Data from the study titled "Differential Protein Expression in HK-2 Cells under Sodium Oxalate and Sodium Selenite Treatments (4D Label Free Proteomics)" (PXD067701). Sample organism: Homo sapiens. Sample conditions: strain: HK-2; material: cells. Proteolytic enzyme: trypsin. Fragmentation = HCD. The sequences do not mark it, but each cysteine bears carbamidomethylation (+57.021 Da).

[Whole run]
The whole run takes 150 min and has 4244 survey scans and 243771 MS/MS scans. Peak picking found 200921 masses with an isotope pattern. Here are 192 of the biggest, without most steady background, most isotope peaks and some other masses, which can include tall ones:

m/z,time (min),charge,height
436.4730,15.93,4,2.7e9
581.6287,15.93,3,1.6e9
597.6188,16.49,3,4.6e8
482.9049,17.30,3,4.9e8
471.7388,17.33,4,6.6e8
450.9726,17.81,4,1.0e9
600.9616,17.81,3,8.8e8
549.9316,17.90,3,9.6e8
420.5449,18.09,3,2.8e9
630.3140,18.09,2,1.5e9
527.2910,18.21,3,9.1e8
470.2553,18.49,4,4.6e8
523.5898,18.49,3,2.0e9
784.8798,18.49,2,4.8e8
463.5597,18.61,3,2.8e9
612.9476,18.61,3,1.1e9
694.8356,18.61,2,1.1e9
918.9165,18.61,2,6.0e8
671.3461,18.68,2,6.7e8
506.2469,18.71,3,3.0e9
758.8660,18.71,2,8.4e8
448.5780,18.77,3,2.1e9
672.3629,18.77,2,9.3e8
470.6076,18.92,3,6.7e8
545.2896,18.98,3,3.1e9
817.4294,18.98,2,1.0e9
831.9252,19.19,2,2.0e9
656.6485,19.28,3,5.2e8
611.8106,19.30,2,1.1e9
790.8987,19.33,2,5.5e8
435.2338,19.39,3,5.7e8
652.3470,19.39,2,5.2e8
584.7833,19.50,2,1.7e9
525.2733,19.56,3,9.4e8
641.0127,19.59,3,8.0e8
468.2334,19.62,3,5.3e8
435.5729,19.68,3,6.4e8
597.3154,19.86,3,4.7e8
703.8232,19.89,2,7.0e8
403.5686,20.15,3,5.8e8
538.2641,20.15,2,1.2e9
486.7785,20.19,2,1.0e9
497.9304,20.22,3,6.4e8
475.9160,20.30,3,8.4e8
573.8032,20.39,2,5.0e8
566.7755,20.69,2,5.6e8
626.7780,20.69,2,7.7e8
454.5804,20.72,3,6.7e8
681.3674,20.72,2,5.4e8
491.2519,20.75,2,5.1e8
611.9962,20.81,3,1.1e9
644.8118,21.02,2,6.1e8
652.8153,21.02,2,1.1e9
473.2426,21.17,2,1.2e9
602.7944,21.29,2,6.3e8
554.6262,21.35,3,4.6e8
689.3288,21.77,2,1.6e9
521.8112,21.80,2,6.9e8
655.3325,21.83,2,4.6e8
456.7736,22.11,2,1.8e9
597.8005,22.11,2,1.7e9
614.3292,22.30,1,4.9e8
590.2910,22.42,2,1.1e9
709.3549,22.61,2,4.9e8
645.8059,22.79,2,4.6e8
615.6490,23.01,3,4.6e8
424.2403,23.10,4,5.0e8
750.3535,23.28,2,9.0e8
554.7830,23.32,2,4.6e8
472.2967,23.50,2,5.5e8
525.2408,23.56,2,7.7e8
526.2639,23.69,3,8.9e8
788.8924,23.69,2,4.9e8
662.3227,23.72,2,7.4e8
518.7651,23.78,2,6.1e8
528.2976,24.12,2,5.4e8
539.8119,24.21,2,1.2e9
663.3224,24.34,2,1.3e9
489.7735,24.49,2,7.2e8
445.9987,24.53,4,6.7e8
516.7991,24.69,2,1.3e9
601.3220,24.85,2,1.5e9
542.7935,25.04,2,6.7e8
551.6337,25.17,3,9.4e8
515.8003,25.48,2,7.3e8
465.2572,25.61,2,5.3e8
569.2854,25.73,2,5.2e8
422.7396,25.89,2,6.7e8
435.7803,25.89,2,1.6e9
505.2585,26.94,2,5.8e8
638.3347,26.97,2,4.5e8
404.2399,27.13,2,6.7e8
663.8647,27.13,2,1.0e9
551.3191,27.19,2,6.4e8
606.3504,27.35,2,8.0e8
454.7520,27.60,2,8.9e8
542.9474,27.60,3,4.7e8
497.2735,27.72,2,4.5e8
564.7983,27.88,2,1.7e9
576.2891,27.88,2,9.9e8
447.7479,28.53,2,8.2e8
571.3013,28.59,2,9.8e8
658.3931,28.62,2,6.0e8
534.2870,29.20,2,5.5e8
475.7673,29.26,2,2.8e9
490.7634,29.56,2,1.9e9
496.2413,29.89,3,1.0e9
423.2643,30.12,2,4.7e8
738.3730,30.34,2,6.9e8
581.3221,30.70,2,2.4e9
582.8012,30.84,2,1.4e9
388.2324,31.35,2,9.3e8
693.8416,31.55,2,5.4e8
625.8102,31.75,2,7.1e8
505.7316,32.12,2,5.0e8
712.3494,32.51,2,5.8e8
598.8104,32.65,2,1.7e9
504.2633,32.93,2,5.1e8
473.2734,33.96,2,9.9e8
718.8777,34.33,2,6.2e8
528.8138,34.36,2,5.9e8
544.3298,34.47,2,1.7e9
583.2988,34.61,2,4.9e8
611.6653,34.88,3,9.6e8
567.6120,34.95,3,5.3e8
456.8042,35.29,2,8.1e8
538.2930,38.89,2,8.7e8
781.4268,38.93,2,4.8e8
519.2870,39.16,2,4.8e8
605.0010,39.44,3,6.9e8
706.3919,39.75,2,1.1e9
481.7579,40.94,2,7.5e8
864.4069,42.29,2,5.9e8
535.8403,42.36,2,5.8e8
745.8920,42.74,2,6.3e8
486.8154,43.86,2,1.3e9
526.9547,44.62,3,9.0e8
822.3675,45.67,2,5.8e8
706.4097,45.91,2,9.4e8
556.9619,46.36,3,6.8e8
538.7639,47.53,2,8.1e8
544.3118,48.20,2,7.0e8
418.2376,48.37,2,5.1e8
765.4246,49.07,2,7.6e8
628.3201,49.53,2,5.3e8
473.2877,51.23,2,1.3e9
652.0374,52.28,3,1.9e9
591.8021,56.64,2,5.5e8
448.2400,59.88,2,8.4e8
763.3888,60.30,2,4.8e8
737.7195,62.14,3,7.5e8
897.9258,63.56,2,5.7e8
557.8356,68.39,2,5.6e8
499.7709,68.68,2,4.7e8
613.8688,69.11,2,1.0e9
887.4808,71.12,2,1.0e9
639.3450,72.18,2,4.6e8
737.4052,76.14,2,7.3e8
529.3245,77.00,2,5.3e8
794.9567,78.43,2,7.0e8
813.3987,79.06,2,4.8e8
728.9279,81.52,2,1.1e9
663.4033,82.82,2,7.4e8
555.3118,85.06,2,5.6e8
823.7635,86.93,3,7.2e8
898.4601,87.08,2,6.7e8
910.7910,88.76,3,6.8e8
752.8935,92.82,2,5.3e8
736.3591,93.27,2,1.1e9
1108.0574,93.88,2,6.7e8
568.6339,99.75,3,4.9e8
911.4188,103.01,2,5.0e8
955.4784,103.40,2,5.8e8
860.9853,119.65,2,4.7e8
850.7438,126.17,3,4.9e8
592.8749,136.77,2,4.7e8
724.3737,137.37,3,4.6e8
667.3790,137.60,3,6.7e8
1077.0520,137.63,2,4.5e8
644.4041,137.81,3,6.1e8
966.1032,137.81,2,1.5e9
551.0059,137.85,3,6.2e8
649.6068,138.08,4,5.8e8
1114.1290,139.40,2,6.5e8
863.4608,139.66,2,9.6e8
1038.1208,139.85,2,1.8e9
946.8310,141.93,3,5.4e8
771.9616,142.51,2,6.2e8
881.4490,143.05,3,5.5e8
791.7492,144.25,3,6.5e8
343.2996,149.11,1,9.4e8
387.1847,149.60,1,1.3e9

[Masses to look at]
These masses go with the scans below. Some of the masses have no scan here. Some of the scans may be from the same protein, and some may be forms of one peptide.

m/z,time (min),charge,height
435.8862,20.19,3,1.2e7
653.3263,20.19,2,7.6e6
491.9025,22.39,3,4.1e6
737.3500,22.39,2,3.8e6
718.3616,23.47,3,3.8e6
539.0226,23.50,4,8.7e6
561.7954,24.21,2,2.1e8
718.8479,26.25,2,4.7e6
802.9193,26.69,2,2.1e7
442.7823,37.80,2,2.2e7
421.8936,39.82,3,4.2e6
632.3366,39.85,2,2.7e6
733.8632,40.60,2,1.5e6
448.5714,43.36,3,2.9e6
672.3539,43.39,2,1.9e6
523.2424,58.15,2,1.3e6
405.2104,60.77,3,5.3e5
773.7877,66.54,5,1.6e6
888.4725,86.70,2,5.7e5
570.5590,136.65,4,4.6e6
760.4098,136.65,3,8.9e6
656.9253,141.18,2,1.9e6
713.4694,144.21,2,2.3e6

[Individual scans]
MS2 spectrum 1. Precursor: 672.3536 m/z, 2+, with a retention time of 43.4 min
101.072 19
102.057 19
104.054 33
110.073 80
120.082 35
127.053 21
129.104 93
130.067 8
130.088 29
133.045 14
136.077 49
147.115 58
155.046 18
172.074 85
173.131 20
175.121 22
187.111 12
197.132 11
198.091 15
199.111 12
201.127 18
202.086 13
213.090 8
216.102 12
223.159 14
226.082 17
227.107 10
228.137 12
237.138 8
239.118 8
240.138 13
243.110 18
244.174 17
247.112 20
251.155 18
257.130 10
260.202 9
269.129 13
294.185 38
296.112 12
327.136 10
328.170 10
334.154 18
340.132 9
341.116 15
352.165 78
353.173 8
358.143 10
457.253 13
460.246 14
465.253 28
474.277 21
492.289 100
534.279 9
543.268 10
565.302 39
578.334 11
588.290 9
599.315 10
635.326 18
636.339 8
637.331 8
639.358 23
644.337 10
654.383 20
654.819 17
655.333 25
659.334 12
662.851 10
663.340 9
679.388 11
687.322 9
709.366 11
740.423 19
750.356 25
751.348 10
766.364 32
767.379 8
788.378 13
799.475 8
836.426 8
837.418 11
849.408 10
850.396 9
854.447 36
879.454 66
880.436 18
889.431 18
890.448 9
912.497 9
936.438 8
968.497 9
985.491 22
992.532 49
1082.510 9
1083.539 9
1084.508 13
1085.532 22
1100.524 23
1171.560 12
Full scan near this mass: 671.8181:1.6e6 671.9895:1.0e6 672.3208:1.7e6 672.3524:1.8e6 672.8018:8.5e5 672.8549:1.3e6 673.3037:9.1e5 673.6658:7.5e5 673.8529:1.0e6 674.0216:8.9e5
Peak annotations: 104.054 [imm M] | 110.073 [imm H] | 129.104 [y1-H2O] | 130.088 [y1-NH3] | 133.045 [imm C(cam)] | 147.115 [y1] | 187.111 [a2] | 260.202 [y2] | 334.154 [b3-H2O] | 352.165 [b3] | 465.253 [b4] | 534.279 [y4] | 565.302 [y9 2+] | 578.334 [b5] | 635.326 [y5] | 663.340 [p-H2O 2+] | 709.366 [b6] | 766.364 [y6] | 879.454 [y7] | 992.532 [y8] | 1084.508 [b9]
Call: DVHLLMTNCIK (confidence 99%)
Protein: AP-1 complex subunit gamma-1 (AP1G1, O43747)

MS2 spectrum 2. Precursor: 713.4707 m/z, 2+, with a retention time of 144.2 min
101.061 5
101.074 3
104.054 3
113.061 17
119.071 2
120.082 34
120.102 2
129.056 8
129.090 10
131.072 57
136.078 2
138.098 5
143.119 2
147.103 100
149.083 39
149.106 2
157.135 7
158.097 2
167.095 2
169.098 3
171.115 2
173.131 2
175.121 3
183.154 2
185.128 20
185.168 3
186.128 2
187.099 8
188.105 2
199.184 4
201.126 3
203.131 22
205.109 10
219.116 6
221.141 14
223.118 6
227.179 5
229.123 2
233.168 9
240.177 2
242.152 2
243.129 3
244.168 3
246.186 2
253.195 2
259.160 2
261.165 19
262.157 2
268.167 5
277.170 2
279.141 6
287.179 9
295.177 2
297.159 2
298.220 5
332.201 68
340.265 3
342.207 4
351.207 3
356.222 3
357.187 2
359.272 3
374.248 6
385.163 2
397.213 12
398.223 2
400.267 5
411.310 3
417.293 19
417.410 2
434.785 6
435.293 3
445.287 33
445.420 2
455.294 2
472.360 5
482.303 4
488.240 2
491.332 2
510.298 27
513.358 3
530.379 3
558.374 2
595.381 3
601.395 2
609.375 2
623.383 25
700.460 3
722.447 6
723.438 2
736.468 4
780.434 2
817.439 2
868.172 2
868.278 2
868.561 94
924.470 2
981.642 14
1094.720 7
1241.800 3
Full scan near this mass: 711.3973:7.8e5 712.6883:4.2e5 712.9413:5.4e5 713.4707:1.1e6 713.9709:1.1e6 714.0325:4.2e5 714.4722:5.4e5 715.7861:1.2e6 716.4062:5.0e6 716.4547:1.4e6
Peak annotations: 120.082 [imm F] | 157.135 [a2] | 185.128 [b2] | 246.186 [y2] | 268.167 [PAV internal] | 332.201 [b3] | 342.207 [VEL internal] | 356.222 [ELI internal] | 359.272 [y3] | 374.248 [FLI internal] | 397.213 [PAVE internal] | 417.293 [a4] | 434.785 [y8 2+] | 445.287 [b4] | 455.294 [VELI internal] | 472.360 [y4] | 491.332 [y9 2+] | 510.298 [PAVEL internal] | 530.379 [a5] | 558.374 [b5] | 601.395 [y5] | 623.383 [PAVELI internal] | 700.460 [y6] | 868.561 [y8] | 981.642 [y9] | 1094.720 [y10] | 1241.800 [y11]
Call: LAFLIPAVELIVK (confidence 99%)
Protein: ATP-dependent RNA helicase DDX18 (DDX18, Q9NVP1)

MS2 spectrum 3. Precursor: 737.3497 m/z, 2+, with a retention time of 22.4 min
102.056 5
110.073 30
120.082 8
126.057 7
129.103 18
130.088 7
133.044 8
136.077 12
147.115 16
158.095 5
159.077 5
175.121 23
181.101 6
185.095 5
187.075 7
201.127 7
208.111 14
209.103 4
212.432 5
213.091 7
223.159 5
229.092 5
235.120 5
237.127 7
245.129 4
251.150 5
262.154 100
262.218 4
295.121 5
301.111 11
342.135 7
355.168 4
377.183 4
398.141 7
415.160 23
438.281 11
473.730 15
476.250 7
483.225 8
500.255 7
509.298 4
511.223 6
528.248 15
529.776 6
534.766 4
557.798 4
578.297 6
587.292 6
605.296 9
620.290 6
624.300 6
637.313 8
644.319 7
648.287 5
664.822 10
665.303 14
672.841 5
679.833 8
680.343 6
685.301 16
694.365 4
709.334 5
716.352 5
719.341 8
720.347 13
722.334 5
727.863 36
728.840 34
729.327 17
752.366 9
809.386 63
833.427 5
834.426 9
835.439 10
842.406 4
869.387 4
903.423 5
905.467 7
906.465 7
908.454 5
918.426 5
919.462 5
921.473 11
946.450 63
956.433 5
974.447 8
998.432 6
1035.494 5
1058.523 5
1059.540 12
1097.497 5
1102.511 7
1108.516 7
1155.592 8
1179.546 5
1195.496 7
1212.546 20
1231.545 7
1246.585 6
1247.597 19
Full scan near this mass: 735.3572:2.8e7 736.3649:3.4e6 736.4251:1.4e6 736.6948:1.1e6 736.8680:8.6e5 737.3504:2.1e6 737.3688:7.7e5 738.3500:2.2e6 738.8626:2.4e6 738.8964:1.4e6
Peak annotations: 102.056 [imm E] | 110.073 [imm H] | 120.082 [imm F] | 158.095 [y1-NH3] | 159.077 [a2] | 175.121 [y1] | 187.075 [b2] | 245.129 [y2-NH3] | 262.154 [y2] | 301.111 [b3] | 377.183 [y3] | 398.141 [b4-NH3] | 415.160 [b4] | 473.730 [y8 2+] | 476.250 [y4] | 500.255 [a5] | 511.223 [b5-NH3] | 528.248 [b5] | 578.297 [y10-H2O 2+] | 587.292 [y10 2+] | 605.296 [y5] | 637.313 [a6] | 644.319 [y11 2+] | 648.287 [b6-NH3] | 665.303 [b6] | 679.833 [y12 2+] | 722.334 [b7] | 728.840 [p-NH3 2+] | 752.366 [y6] | 809.386 [y7] | 869.387 [b8] | 946.450 [y8] | 998.432 [b9] | 1059.540 [y9] | 1097.497 [b10] | 1195.496 [b11-NH3] | 1212.546 [b11]
Call: DANNLHGFEVDSR (confidence 99%)
Protein: DNA-directed RNA polymerases I, II, and III subunit RPABC3 (POLR2H, P52434)

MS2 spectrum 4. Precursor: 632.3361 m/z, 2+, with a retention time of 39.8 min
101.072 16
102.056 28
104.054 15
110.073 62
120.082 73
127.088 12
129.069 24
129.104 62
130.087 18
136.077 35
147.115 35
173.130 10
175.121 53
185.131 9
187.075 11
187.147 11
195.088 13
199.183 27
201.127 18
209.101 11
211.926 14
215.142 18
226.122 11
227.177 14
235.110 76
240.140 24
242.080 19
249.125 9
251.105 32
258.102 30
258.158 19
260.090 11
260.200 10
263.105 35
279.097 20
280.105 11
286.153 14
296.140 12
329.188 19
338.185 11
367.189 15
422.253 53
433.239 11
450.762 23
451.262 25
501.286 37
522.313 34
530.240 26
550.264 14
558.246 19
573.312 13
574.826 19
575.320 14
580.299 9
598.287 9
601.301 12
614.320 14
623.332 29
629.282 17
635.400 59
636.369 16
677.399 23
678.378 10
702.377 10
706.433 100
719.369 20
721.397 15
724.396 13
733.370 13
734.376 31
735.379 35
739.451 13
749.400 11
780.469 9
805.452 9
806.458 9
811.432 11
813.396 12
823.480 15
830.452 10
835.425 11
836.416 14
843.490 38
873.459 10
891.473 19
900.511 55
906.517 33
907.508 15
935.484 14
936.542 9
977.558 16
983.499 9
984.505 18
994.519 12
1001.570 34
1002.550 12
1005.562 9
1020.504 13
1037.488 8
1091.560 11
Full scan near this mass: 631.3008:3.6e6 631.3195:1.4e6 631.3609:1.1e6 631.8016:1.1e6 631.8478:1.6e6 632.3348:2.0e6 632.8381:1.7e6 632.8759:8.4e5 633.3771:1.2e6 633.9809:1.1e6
Peak annotations: 110.073 [imm H] | 120.082 [imm F] | 136.077 [imm Y] | 175.121 [y1] | 235.110 [a2] | 263.105 [b2] | 296.140 [TGH internal] | 338.185 [y2] | 422.253 [y7 2+] | 450.762 [y8 2+] | 451.262 [y3] | 501.286 [y9 2+] | 522.313 [y4] | 530.240 [a5] | 558.246 [b5] | 574.826 [y10 2+] | 623.332 [p-H2O 2+] | 629.282 [b6] | 635.400 [y5] | 706.433 [y6] | 813.396 [b8] | 843.490 [y7] | 900.511 [y8] | 1001.570 [y9]
Call: DFTGHALALYR (confidence 99%)
Protein: Rab GDP dissociation inhibitor beta (GDI2, P50395) (or a close relative)

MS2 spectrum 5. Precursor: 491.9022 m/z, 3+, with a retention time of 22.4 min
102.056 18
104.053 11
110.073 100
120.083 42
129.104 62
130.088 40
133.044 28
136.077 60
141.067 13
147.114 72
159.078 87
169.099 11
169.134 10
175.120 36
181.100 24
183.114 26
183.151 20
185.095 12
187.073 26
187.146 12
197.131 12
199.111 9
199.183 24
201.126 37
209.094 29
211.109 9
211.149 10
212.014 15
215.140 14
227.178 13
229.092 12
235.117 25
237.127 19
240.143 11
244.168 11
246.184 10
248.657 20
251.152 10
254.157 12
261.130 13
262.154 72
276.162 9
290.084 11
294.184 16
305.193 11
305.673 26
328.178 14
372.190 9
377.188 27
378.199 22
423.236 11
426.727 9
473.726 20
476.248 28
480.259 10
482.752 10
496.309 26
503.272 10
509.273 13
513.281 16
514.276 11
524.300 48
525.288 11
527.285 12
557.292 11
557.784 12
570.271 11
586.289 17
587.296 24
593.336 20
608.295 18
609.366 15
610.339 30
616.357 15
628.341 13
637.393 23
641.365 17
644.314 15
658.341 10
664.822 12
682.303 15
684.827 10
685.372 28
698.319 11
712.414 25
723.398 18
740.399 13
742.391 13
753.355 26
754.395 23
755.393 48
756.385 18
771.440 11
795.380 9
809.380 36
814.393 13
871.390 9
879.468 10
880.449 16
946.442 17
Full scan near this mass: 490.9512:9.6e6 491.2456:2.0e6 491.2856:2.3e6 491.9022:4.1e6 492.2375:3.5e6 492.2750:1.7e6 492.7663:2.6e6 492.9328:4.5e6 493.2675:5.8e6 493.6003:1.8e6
The same neutral mass as scan 3, in a different charge state and at about the same time. Shared peaks include that scan's y1, y2, y4, y7, y8, y8 2+, y10 2+ and y11 2+.
Peak annotations: 102.056 [imm E] | 110.073 [imm H] | 120.083 [imm F] | 159.078 [a2] | 175.120 [y1] | 187.073 [b2] | 262.154 [y2] | 473.726 [y8 2+] | 476.248 [y4] | 587.296 [y10 2+] | 644.314 [y11 2+] | 809.380 [y7] | 946.442 [y8]
Call: DANNLHGFEVDSR (confidence 99%)
Protein: DNA-directed RNA polymerases I, II, and III subunit RPABC3 (POLR2H, P52434)

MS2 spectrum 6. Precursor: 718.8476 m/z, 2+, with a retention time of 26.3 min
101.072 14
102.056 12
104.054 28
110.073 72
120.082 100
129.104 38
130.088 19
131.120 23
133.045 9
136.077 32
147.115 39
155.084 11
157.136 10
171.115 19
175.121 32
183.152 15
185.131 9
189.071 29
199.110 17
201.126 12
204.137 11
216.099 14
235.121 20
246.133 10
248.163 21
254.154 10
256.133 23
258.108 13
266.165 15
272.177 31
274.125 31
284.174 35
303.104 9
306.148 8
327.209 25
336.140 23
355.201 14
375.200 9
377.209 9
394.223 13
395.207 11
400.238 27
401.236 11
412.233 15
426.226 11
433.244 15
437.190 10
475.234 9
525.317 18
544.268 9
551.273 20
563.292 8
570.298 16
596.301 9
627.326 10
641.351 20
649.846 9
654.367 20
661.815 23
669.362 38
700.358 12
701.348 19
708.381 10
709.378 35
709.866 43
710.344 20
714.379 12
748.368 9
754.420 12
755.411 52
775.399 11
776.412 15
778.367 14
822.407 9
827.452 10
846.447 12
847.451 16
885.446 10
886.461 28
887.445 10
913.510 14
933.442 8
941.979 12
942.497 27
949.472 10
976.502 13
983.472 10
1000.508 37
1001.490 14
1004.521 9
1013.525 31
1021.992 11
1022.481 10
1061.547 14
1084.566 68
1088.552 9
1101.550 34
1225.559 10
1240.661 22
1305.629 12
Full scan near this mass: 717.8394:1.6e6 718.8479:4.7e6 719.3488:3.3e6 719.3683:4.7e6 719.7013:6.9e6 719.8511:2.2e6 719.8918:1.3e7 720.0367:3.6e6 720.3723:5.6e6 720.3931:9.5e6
Peak annotations: 101.072 [imm Q] | 102.056 [imm E] | 104.054 [imm M] | 110.073 [imm H] | 120.082 [imm F] | 129.104 [y1-H2O] | 130.088 [y1-NH3] | 147.115 [y1] | 189.071 [b2] | 266.165 [y2-H2O] | 284.174 [y2] | 306.148 [GFT internal] | 336.140 [b3] | 394.223 [y3-H2O] | 395.207 [y3-NH3] | 412.233 [y3] | 437.190 [b4] | 525.317 [y4] | 551.273 [y9 2+] | 654.367 [y5] | 755.411 [y6] | 886.461 [y7] | 983.472 [y8-NH3] | 1000.508 [y8] | 1101.550 [y9] | 1305.629 [y11]
Call: MGFTNMTEIQHK (confidence 99%)
Protein: ATP-dependent RNA helicase DDX18 (DDX18, Q9NVP1)

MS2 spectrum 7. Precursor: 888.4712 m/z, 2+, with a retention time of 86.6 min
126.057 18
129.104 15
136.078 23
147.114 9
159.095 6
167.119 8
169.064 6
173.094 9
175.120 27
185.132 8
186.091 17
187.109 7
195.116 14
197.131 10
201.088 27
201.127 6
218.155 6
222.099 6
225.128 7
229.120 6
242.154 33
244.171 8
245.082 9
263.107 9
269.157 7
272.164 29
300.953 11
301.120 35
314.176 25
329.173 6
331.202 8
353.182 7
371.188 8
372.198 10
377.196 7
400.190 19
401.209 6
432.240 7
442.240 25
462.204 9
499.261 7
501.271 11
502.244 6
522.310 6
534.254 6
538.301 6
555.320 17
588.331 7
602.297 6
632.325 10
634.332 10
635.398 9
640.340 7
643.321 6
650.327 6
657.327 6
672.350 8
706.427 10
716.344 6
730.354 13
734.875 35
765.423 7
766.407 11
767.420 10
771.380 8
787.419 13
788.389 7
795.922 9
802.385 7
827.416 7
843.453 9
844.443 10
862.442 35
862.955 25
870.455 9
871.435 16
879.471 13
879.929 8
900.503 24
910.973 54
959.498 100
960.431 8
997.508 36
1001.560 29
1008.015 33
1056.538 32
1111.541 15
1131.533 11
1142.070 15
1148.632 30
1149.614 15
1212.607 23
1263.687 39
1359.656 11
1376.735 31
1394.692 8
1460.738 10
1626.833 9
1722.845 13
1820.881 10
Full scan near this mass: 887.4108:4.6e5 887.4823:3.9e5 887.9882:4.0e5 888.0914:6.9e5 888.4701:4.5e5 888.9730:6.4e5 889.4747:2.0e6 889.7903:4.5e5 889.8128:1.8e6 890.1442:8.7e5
Against scan 4, the neutral mass is about 512.27 Da heavier. Shared peaks include scan 4's y1, y4, y5, y6, y8 and y9.
Peak annotations: 136.078 [imm Y] | 169.064 [b2-NH3] | 175.120 [y1] | 186.091 [b2] | 301.120 [b3] | 400.190 [b4] | 442.240 [y8-NH3 2+] | 501.271 [y9 2+] | 522.310 [y4] | 632.325 [y11 2+] | 635.398 [y5] | 706.427 [y6] | 787.419 [y14-NH3 2+] | 795.922 [y14 2+] | 879.471 [p-H2O 2+] | 879.929 [p-NH3 2+] | 900.503 [y8] | 1001.560 [y9] | 1148.632 [y10] | 1376.735 [y12]
Call: GQDVIDFTGHALALYR (confidence 99%)
Protein: Rab GDP dissociation inhibitor beta (GDI2, P50395) (or a close relative)

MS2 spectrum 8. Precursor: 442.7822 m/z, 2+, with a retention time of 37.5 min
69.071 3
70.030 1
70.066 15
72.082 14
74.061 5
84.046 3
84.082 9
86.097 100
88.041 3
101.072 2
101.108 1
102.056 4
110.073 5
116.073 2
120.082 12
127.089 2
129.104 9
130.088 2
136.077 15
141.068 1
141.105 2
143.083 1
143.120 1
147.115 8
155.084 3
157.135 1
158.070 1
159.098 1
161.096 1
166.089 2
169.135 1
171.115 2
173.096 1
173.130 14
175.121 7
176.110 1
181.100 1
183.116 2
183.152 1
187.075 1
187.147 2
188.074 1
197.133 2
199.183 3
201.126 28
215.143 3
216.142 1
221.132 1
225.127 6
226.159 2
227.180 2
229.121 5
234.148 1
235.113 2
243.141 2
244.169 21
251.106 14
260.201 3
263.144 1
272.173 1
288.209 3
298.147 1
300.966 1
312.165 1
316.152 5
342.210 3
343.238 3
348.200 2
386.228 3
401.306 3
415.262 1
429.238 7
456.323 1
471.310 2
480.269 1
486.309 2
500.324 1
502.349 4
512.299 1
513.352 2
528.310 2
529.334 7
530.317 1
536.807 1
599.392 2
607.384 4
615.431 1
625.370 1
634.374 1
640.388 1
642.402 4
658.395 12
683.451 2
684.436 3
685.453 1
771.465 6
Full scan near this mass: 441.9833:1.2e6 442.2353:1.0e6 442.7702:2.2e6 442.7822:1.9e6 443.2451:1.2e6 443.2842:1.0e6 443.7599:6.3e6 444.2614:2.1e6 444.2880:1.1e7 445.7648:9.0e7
Peak annotations: 70.066 [imm P] | 72.082 [imm V] | 84.082 [imm K-NH3] | 86.097 [imm L/I] | 88.041 [imm D] | 101.108 [imm K] | 129.104 [y1-H2O] | 130.088 [y1-NH3] | 147.115 [y1] | 169.135 [VP-CO internal] | 173.130 [a2] | 183.116 [b2-H2O] | 197.133 [VP internal] | 199.183 [LL-CO internal] | 201.126 [b2] | 226.159 [y2-H2O] | 227.180 [LL internal] | 229.121 [DL internal] | 244.169 [y2] | 298.147 [b3-H2O] | 316.152 [b3] | 343.238 [y3] | 429.238 [b4] | 456.323 [y4] | 684.436 [y6] | 771.465 [y7]
Call: ISDLLVPK (confidence 99%)
Protein: Rab GDP dissociation inhibitor beta (GDI2, P50395)

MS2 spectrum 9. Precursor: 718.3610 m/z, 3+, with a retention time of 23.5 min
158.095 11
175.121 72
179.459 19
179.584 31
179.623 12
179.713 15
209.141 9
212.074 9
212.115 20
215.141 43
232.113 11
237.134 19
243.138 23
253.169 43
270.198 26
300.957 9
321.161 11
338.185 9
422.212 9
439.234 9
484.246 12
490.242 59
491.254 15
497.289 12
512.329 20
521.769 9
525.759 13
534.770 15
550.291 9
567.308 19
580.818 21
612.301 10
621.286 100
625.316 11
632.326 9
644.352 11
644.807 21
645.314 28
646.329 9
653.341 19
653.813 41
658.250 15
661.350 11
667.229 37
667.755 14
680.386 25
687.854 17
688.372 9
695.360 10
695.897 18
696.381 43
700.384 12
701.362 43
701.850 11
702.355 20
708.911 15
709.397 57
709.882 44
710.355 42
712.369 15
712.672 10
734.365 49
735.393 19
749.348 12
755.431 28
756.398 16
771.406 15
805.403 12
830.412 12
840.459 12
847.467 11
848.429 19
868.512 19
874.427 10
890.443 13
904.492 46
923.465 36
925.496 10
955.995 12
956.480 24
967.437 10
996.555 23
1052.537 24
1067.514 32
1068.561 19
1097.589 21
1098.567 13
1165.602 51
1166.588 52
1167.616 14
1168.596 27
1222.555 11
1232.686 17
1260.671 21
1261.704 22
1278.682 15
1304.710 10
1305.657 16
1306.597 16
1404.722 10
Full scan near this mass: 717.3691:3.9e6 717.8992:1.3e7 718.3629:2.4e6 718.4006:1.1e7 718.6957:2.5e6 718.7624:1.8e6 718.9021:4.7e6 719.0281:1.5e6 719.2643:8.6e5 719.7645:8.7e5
Peak annotations: 158.095 [y1-NH3] | 175.121 [y1] | 215.141 [a2] | 243.138 [b2] | 338.185 [VHT internal] | 484.246 [b8-H2O 2+] | 490.242 [y5] | 525.759 [y10-NH3 2+] | 534.770 [b9-H2O 2+] | 621.286 [y6] | 644.807 [b11-H2O 2+] | 645.314 [b11-H2O 2+ 13C] | 653.341 [y12 2+] | 653.813 [b11 2+] | 710.355 [b12 2+] | 712.369 [p-H2O 3+] | 712.672 [p-NH3 3+] | 734.365 [y7] | 749.348 [b6] | 771.406 [y14 2+] | 830.412 [b7-H2O] | 847.467 [y8] | 848.429 [b7] | 890.443 [y16 2+] | 904.492 [y9] | 1168.596 [y11] | 1305.657 [y12] | 1306.597 [b11] | 1404.722 [y13]
Call: ELMTHHVHTYGLIMGGSNR (confidence 99%)
Protein: ATP-dependent RNA helicase DDX18 (DDX18, Q9NVP1)

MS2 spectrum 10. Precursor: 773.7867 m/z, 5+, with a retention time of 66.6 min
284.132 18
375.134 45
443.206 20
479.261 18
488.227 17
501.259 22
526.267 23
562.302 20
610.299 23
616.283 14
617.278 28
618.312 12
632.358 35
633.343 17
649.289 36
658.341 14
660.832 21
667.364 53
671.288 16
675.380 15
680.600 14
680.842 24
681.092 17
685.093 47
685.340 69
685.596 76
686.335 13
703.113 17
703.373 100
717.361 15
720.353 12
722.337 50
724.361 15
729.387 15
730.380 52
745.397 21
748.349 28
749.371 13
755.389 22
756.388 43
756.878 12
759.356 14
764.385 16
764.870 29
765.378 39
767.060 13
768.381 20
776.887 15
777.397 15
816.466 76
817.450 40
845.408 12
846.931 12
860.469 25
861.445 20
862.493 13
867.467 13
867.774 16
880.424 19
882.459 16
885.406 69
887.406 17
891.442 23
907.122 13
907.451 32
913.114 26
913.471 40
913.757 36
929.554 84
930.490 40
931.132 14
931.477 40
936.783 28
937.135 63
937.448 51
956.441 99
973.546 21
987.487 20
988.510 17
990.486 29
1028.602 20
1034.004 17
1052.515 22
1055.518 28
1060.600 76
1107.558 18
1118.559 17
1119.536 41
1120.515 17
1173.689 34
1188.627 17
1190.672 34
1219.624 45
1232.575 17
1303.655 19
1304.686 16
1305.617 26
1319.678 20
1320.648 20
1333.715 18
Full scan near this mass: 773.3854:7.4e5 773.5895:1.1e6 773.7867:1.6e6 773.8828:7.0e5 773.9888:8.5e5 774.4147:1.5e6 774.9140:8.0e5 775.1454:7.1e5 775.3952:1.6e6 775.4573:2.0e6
Peak annotations: 443.206 [y7 2+] | 562.302 [y5] | 722.337 [y6] | 768.381 [b14-NH3 2+] | 776.887 [b14 2+] | 845.408 [b15 2+] | 885.406 [y7] | 913.114 [b24 3+] | 936.783 [b25 3+] | 956.441 [y8] | 1055.518 [y9]
Call: HPEGPDSTILHRPDHPVLHVSWNDAVAYCTWAGK picked at isotope +2 (confidence 40%); HPEGPDSTILHRPDHPVLHVSWN(deam)DAVAYCTWAGK picked at isotope +1 (confidence 20%); other (confidence 40%)
The extra dalton could be deamidation or an isotope peak.
Protein: Formylglycine-generating enzyme (SUMF1, Q8NBK3), if the peptide is right

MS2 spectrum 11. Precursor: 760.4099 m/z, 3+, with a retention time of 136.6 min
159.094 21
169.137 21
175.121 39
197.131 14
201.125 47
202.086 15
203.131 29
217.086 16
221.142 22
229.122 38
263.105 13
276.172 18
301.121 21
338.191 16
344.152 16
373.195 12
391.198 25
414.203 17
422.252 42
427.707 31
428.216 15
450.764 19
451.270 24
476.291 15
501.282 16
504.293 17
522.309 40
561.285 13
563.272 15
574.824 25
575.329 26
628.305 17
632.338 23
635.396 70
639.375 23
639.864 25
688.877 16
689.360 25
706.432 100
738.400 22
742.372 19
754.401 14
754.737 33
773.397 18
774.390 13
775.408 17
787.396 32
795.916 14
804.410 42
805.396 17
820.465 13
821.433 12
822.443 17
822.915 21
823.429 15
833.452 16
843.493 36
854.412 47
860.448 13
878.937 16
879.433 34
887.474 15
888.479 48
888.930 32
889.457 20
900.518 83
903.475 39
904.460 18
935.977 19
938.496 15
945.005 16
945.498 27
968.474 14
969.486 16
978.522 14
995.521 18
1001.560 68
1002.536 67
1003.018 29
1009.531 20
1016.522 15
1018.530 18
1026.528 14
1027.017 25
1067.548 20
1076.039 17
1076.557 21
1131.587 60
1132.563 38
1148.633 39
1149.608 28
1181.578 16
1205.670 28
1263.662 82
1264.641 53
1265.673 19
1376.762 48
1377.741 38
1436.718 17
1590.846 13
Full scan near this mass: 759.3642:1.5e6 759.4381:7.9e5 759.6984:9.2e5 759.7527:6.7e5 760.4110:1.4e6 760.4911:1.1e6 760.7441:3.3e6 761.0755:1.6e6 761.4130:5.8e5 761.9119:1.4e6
Relative to scan 7, this peptide measures about 503.28 Da heavier. Recurring here: that scan's y6, y8, y9, y9 2+, y10, y11 2+, y12 and y14 2+. Shifted by that mass: that scan's b2 to 689.360 (b6 here), b3 to 804.410 (b7 here), b4 to 903.475 (b8 here).
Peak annotations: 175.121 [y1] | 201.125 [DL-CO internal] | 229.122 [DL internal] | 263.105 [FD internal] | 276.172 [b2] | 338.191 [y2] | 373.195 [b3-H2O] | 391.198 [b3] | 414.203 [DLGQ internal] | 422.252 [y7 2+] | 450.764 [y8 2+] | 451.270 [y3] | 476.291 [a4] | 501.282 [y9 2+] | 504.293 [b4] | 522.309 [y4] | 574.824 [y10 2+] | 575.329 [y10 2+ 13C] | 632.338 [y11 2+] | 635.396 [y5] | 688.877 [y12 2+] | 689.360 [b6] | 706.432 [y6] | 738.400 [y13 2+] | 754.401 [p-H2O 3+] | 754.737 [p-NH3 3+] | 787.396 [b14 2+] | 795.916 [y14 2+] | 804.410 [b7] | 822.915 [b15 2+] | 843.493 [y7] | 879.433 [b16 2+] | 888.479 [y16 2+] | 900.518 [y8] | 903.475 [b8] | 945.005 [y17 2+] | 945.498 [y17 2+ 13C] | 1001.560 [y9] | 1002.536 [y18 2+] | 1067.548 [y19-NH3 2+] | 1076.039 [y19 2+] | 1131.587 [b10] | 1148.633 [y10] | 1263.662 [y11] | 1376.762 [y12] | 1436.718 [b13] | 1590.846 [y14]
Call: KFDLGQDVIDFTGHALALYR (confidence 99%)
Protein: Rab GDP dissociation inhibitor beta (GDI2, P50395) (or a close relative)

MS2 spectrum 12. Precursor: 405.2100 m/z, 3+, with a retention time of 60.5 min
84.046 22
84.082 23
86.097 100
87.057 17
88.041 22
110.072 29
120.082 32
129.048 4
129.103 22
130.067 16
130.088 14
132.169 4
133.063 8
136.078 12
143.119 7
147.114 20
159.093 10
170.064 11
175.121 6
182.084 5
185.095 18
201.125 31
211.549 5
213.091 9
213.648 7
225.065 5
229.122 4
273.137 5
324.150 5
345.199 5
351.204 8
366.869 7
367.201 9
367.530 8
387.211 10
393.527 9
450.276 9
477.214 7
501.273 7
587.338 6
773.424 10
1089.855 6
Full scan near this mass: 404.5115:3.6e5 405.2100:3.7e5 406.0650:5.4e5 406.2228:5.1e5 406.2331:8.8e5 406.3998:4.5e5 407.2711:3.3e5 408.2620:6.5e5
Peak annotations: 84.082 [imm K-NH3] | 86.097 [imm L/I] | 88.041 [a1] | 110.072 [imm H] | 120.082 [imm F] | 129.103 [y1-H2O] | 130.088 [y1-NH3] | 147.114 [y1] | 159.093 [imm W] | 185.095 [a2] | 201.125 [DI-CO internal] | 213.091 [b2] | 229.122 [DI internal] | 324.150 [WH internal] | 351.204 [y3] | 366.869 [y9 3+] | 367.201 [y9 3+ 13C] | 387.211 [y6 2+] | 450.276 [y4] | 501.273 [y8 2+] | 587.338 [y5] | 773.424 [y6]
Call: DPDIWHVGFK (confidence 99%)
Protein: Alpha-ketoglutarate-dependent dioxygenase FTO (FTO, Q9C0B1)

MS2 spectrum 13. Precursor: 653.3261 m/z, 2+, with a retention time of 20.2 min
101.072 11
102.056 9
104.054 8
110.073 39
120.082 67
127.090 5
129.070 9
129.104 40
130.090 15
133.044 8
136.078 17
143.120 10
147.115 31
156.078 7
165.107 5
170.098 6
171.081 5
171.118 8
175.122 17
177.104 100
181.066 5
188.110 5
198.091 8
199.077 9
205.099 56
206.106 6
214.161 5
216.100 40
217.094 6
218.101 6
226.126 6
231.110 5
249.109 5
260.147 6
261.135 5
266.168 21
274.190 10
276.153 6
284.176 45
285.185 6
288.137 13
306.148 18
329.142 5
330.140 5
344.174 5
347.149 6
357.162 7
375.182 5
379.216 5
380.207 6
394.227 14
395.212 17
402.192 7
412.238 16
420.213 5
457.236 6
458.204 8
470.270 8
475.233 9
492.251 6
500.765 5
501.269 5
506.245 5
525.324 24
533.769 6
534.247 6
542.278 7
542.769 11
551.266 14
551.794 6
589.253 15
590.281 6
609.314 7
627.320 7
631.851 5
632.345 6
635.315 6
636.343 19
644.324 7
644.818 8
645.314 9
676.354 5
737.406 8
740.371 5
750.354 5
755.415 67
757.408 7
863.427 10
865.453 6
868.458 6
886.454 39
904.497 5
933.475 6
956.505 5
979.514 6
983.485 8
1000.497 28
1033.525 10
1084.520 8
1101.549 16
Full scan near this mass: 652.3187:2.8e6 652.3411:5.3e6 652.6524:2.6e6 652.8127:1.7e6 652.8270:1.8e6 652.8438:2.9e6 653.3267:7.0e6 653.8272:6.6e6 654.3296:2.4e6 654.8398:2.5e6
Compared with scan 6, the neutral mass is about 131.04 Da lighter. Recurring here: that scan's y1, y2, y3, y4, y6, y7, y8 and y9. Moved by the same mass: that scan's b3 to 205.099 (b2 here), b4 to 306.148 (b3 here).
Peak annotations: 101.072 [imm Q] | 102.056 [imm E] | 104.054 [imm M] | 110.073 [imm H] | 120.082 [imm F] | 129.104 [y1-H2O] | 130.090 [y1-NH3] | 147.115 [y1] | 177.104 [a2] | 198.091 [TN-H2O internal] | 205.099 [b2] | 216.100 [TN internal] | 284.176 [y2] | 288.137 [b3-H2O] | 306.148 [b3] | 379.216 [IQH internal] | 394.227 [y3-H2O] | 395.212 [y3-NH3] | 412.238 [y3] | 525.324 [y4] | 542.278 [y9-H2O 2+] | 542.769 [y9-NH3 2+] | 644.324 [p-H2O 2+] | 644.818 [p-NH3 2+] | 645.314 [p-NH3 2+ 13C] | 737.406 [y6-H2O] | 755.415 [y6] | 886.454 [y7] | 983.485 [y8-NH3] | 1000.497 [y8] | 1084.520 [y9-NH3] | 1101.549 [y9]
Call: GFTNMTEIQHK (confidence 99%)
Protein: ATP-dependent RNA helicase DDX18 (DDX18, Q9NVP1)

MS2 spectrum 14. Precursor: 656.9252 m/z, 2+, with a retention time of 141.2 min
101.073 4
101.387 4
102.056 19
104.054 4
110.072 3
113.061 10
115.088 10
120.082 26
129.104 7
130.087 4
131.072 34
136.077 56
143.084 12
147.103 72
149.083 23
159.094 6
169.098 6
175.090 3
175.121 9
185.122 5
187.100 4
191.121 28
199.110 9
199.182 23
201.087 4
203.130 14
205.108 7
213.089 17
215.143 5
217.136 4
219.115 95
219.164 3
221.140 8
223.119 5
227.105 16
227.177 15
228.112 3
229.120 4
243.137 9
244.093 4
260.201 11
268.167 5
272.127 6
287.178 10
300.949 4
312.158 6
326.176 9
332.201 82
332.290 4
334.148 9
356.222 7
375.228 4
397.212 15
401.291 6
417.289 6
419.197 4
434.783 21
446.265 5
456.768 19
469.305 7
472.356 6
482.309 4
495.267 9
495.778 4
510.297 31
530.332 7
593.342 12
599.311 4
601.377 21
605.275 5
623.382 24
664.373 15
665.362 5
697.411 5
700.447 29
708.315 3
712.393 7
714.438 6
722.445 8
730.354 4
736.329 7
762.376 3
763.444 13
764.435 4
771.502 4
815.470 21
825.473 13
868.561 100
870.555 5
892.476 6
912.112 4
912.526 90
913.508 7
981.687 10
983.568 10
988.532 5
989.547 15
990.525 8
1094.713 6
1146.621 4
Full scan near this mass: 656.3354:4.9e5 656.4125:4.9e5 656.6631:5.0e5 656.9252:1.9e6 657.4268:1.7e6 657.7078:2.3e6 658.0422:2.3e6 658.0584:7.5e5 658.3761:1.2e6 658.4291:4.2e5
Relative to scan 2, the neutral mass is about 113.09 Da lighter. Recurring here: scan 2's y4, y8, y8 2+ and y10. Moved by the same mass: that scan's b3 to 219.115 (b2 here), b4 to 332.201 (b3 here).
Peak annotations: 102.056 [imm E] | 120.082 [imm F] | 129.104 [y1-H2O] | 130.087 [y1-NH3] | 191.121 [a2] | 219.115 [b2] | 268.167 [PAV internal] | 332.201 [b3] | 356.222 [ELI internal] | 397.212 [PAVE internal] | 434.783 [y8 2+] | 472.356 [y4] | 510.297 [PAVEL internal] | 623.382 [PAVELI internal] | 771.502 [y7] | 868.561 [y8] | 1094.713 [y10]
Call: AFLIPAVELIVK (confidence 98%)
Protein: ATP-dependent RNA helicase DDX18 (DDX18, Q9NVP1)

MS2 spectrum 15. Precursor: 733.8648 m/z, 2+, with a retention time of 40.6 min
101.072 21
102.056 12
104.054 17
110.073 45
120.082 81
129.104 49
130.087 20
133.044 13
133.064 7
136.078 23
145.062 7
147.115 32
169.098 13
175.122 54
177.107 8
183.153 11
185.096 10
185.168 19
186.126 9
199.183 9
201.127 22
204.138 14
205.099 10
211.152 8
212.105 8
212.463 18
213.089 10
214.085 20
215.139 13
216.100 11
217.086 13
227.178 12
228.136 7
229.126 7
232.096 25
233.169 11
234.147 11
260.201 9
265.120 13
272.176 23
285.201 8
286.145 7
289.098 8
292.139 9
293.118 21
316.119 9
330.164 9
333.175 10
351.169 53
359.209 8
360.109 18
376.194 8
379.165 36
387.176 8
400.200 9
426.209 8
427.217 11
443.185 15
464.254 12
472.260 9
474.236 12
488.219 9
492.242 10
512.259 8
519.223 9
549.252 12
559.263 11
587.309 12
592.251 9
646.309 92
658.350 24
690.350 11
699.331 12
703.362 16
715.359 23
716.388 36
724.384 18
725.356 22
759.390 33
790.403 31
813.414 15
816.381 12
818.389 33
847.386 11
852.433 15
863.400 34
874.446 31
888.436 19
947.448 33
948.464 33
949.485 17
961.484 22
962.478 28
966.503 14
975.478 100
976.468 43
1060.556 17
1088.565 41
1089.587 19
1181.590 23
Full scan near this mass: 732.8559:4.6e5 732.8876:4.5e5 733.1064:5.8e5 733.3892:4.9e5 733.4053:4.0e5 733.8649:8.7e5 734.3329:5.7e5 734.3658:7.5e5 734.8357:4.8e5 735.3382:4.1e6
Peak annotations: 102.056 [imm E] | 120.082 [imm F] | 129.104 [y1-H2O] | 130.087 [y1-NH3] | 147.115 [y1] | 186.126 [y2-H2O] | 204.138 [y2] | 214.085 [b3-H2O] | 232.096 [b3] | 316.119 [EEG internal] | 333.175 [y3] | 351.169 [a4] | 379.165 [b4] | 443.185 [PSEE internal] | 464.254 [a5] | 474.236 [b5-H2O] | 492.242 [b5] | 549.252 [y5] | 646.309 [y6] | 690.350 [y13 2+] | 725.356 [p-NH3 2+] | 759.390 [y7] | 888.436 [y8] | 975.478 [y9] | 1088.565 [y10]
Call: SSGFISELPSEEGK (confidence 99%)
Protein: F-actin-uncapping protein LRRC16A (CARMIL1, Q5VZK9)

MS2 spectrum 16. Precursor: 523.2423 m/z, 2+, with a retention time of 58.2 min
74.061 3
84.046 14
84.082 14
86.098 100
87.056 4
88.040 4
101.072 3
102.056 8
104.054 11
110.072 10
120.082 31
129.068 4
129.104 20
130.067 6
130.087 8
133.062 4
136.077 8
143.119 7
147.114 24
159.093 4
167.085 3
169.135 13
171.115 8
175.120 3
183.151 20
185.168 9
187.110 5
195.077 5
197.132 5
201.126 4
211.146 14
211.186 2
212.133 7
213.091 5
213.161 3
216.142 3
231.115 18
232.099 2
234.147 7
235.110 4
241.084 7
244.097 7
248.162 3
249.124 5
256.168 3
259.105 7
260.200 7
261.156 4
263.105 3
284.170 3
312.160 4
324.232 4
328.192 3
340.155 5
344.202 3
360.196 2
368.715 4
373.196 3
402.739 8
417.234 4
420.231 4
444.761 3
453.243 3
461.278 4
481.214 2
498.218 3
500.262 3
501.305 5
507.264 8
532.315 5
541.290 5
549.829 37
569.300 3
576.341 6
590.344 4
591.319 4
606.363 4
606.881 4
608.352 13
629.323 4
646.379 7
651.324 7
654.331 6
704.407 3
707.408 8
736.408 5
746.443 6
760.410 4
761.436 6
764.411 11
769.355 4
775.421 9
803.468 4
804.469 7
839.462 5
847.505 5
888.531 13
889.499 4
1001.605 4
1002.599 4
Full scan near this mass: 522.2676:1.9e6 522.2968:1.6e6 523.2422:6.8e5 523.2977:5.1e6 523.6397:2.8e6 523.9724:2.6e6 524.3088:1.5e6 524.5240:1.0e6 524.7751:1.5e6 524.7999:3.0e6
Peak annotations: 84.046 [imm E-H2O] | 84.082 [imm K-NH3] | 88.040 [imm D] | 102.056 [a1] | 120.082 [imm F] | 129.104 [y1-H2O] | 130.087 [y1-NH3] | 147.114 [y1] | 159.093 [imm W] | 234.147 [y2] | 249.124 [a2] | 259.105 [b2-H2O] | 420.231 [y3] | 507.264 [y4] | 654.331 [y5] | 769.355 [y6]
Call: EFDFSWSK (confidence 95%)
Protein: ATP-dependent RNA helicase DDX18 (DDX18, Q9NVP1)

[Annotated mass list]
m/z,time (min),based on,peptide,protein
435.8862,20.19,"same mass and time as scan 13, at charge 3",GFTNMTEIQHK,DDX18
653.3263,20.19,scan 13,GFTNMTEIQHK,DDX18
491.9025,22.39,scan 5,DANNLHGFEVDSR,POLR2H
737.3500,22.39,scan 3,DANNLHGFEVDSR,POLR2H
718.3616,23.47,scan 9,ELMTHHVHTYGLIMGGSNR,DDX18
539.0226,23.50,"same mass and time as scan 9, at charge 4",ELMTHHVHTYGLIMGGSNR,DDX18
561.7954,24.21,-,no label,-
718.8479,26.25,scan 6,MGFTNMTEIQHK,DDX18
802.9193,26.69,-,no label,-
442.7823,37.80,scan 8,ISDLLVPK,GDI2
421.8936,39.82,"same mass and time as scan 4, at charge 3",DFTGHALALYR,GDI2 (or a close relative)
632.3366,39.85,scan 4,DFTGHALALYR,GDI2 (or a close relative)
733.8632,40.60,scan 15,SSGFISELPSEEGK,CARMIL1
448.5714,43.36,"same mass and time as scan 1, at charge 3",DVHLLMTNCIK,AP1G1
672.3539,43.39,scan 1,DVHLLMTNCIK,AP1G1
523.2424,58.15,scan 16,EFDFSWSK,DDX18
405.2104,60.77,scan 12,DPDIWHVGFK,FTO
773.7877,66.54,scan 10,HPEGPDSTILHRPDHPVLHVSWNDAVAYCTWAGK picked at isotope +2 (only a guess),"SUMF1, if the peptide is right"
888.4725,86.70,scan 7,GQDVIDFTGHALALYR,GDI2 (or a close relative)
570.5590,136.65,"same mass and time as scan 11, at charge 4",KFDLGQDVIDFTGHALALYR,GDI2 (or a close relative)
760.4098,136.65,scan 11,KFDLGQDVIDFTGHALALYR,GDI2 (or a close relative)
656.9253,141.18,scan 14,AFLIPAVELIVK,DDX18
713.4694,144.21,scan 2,LAFLIPAVELIVK,DDX18

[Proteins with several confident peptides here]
- Scans 2, 6, 9, 13, 14 and 16: 6 peptides of ATP-dependent RNA helicase DDX18 (DDX18, Q9NVP1). These scans cover residues 197-208, 231-243, 273-291 and 550-557 of its 670 residues.
- Scans 4, 7, 8 and 11: 4 peptides of Rab GDP dissociation inhibitor beta (GDI2, P50395). These scans cover residues 174-193 and 383-390 of its 445 residues. 3 of the peptides could also come from a close relative.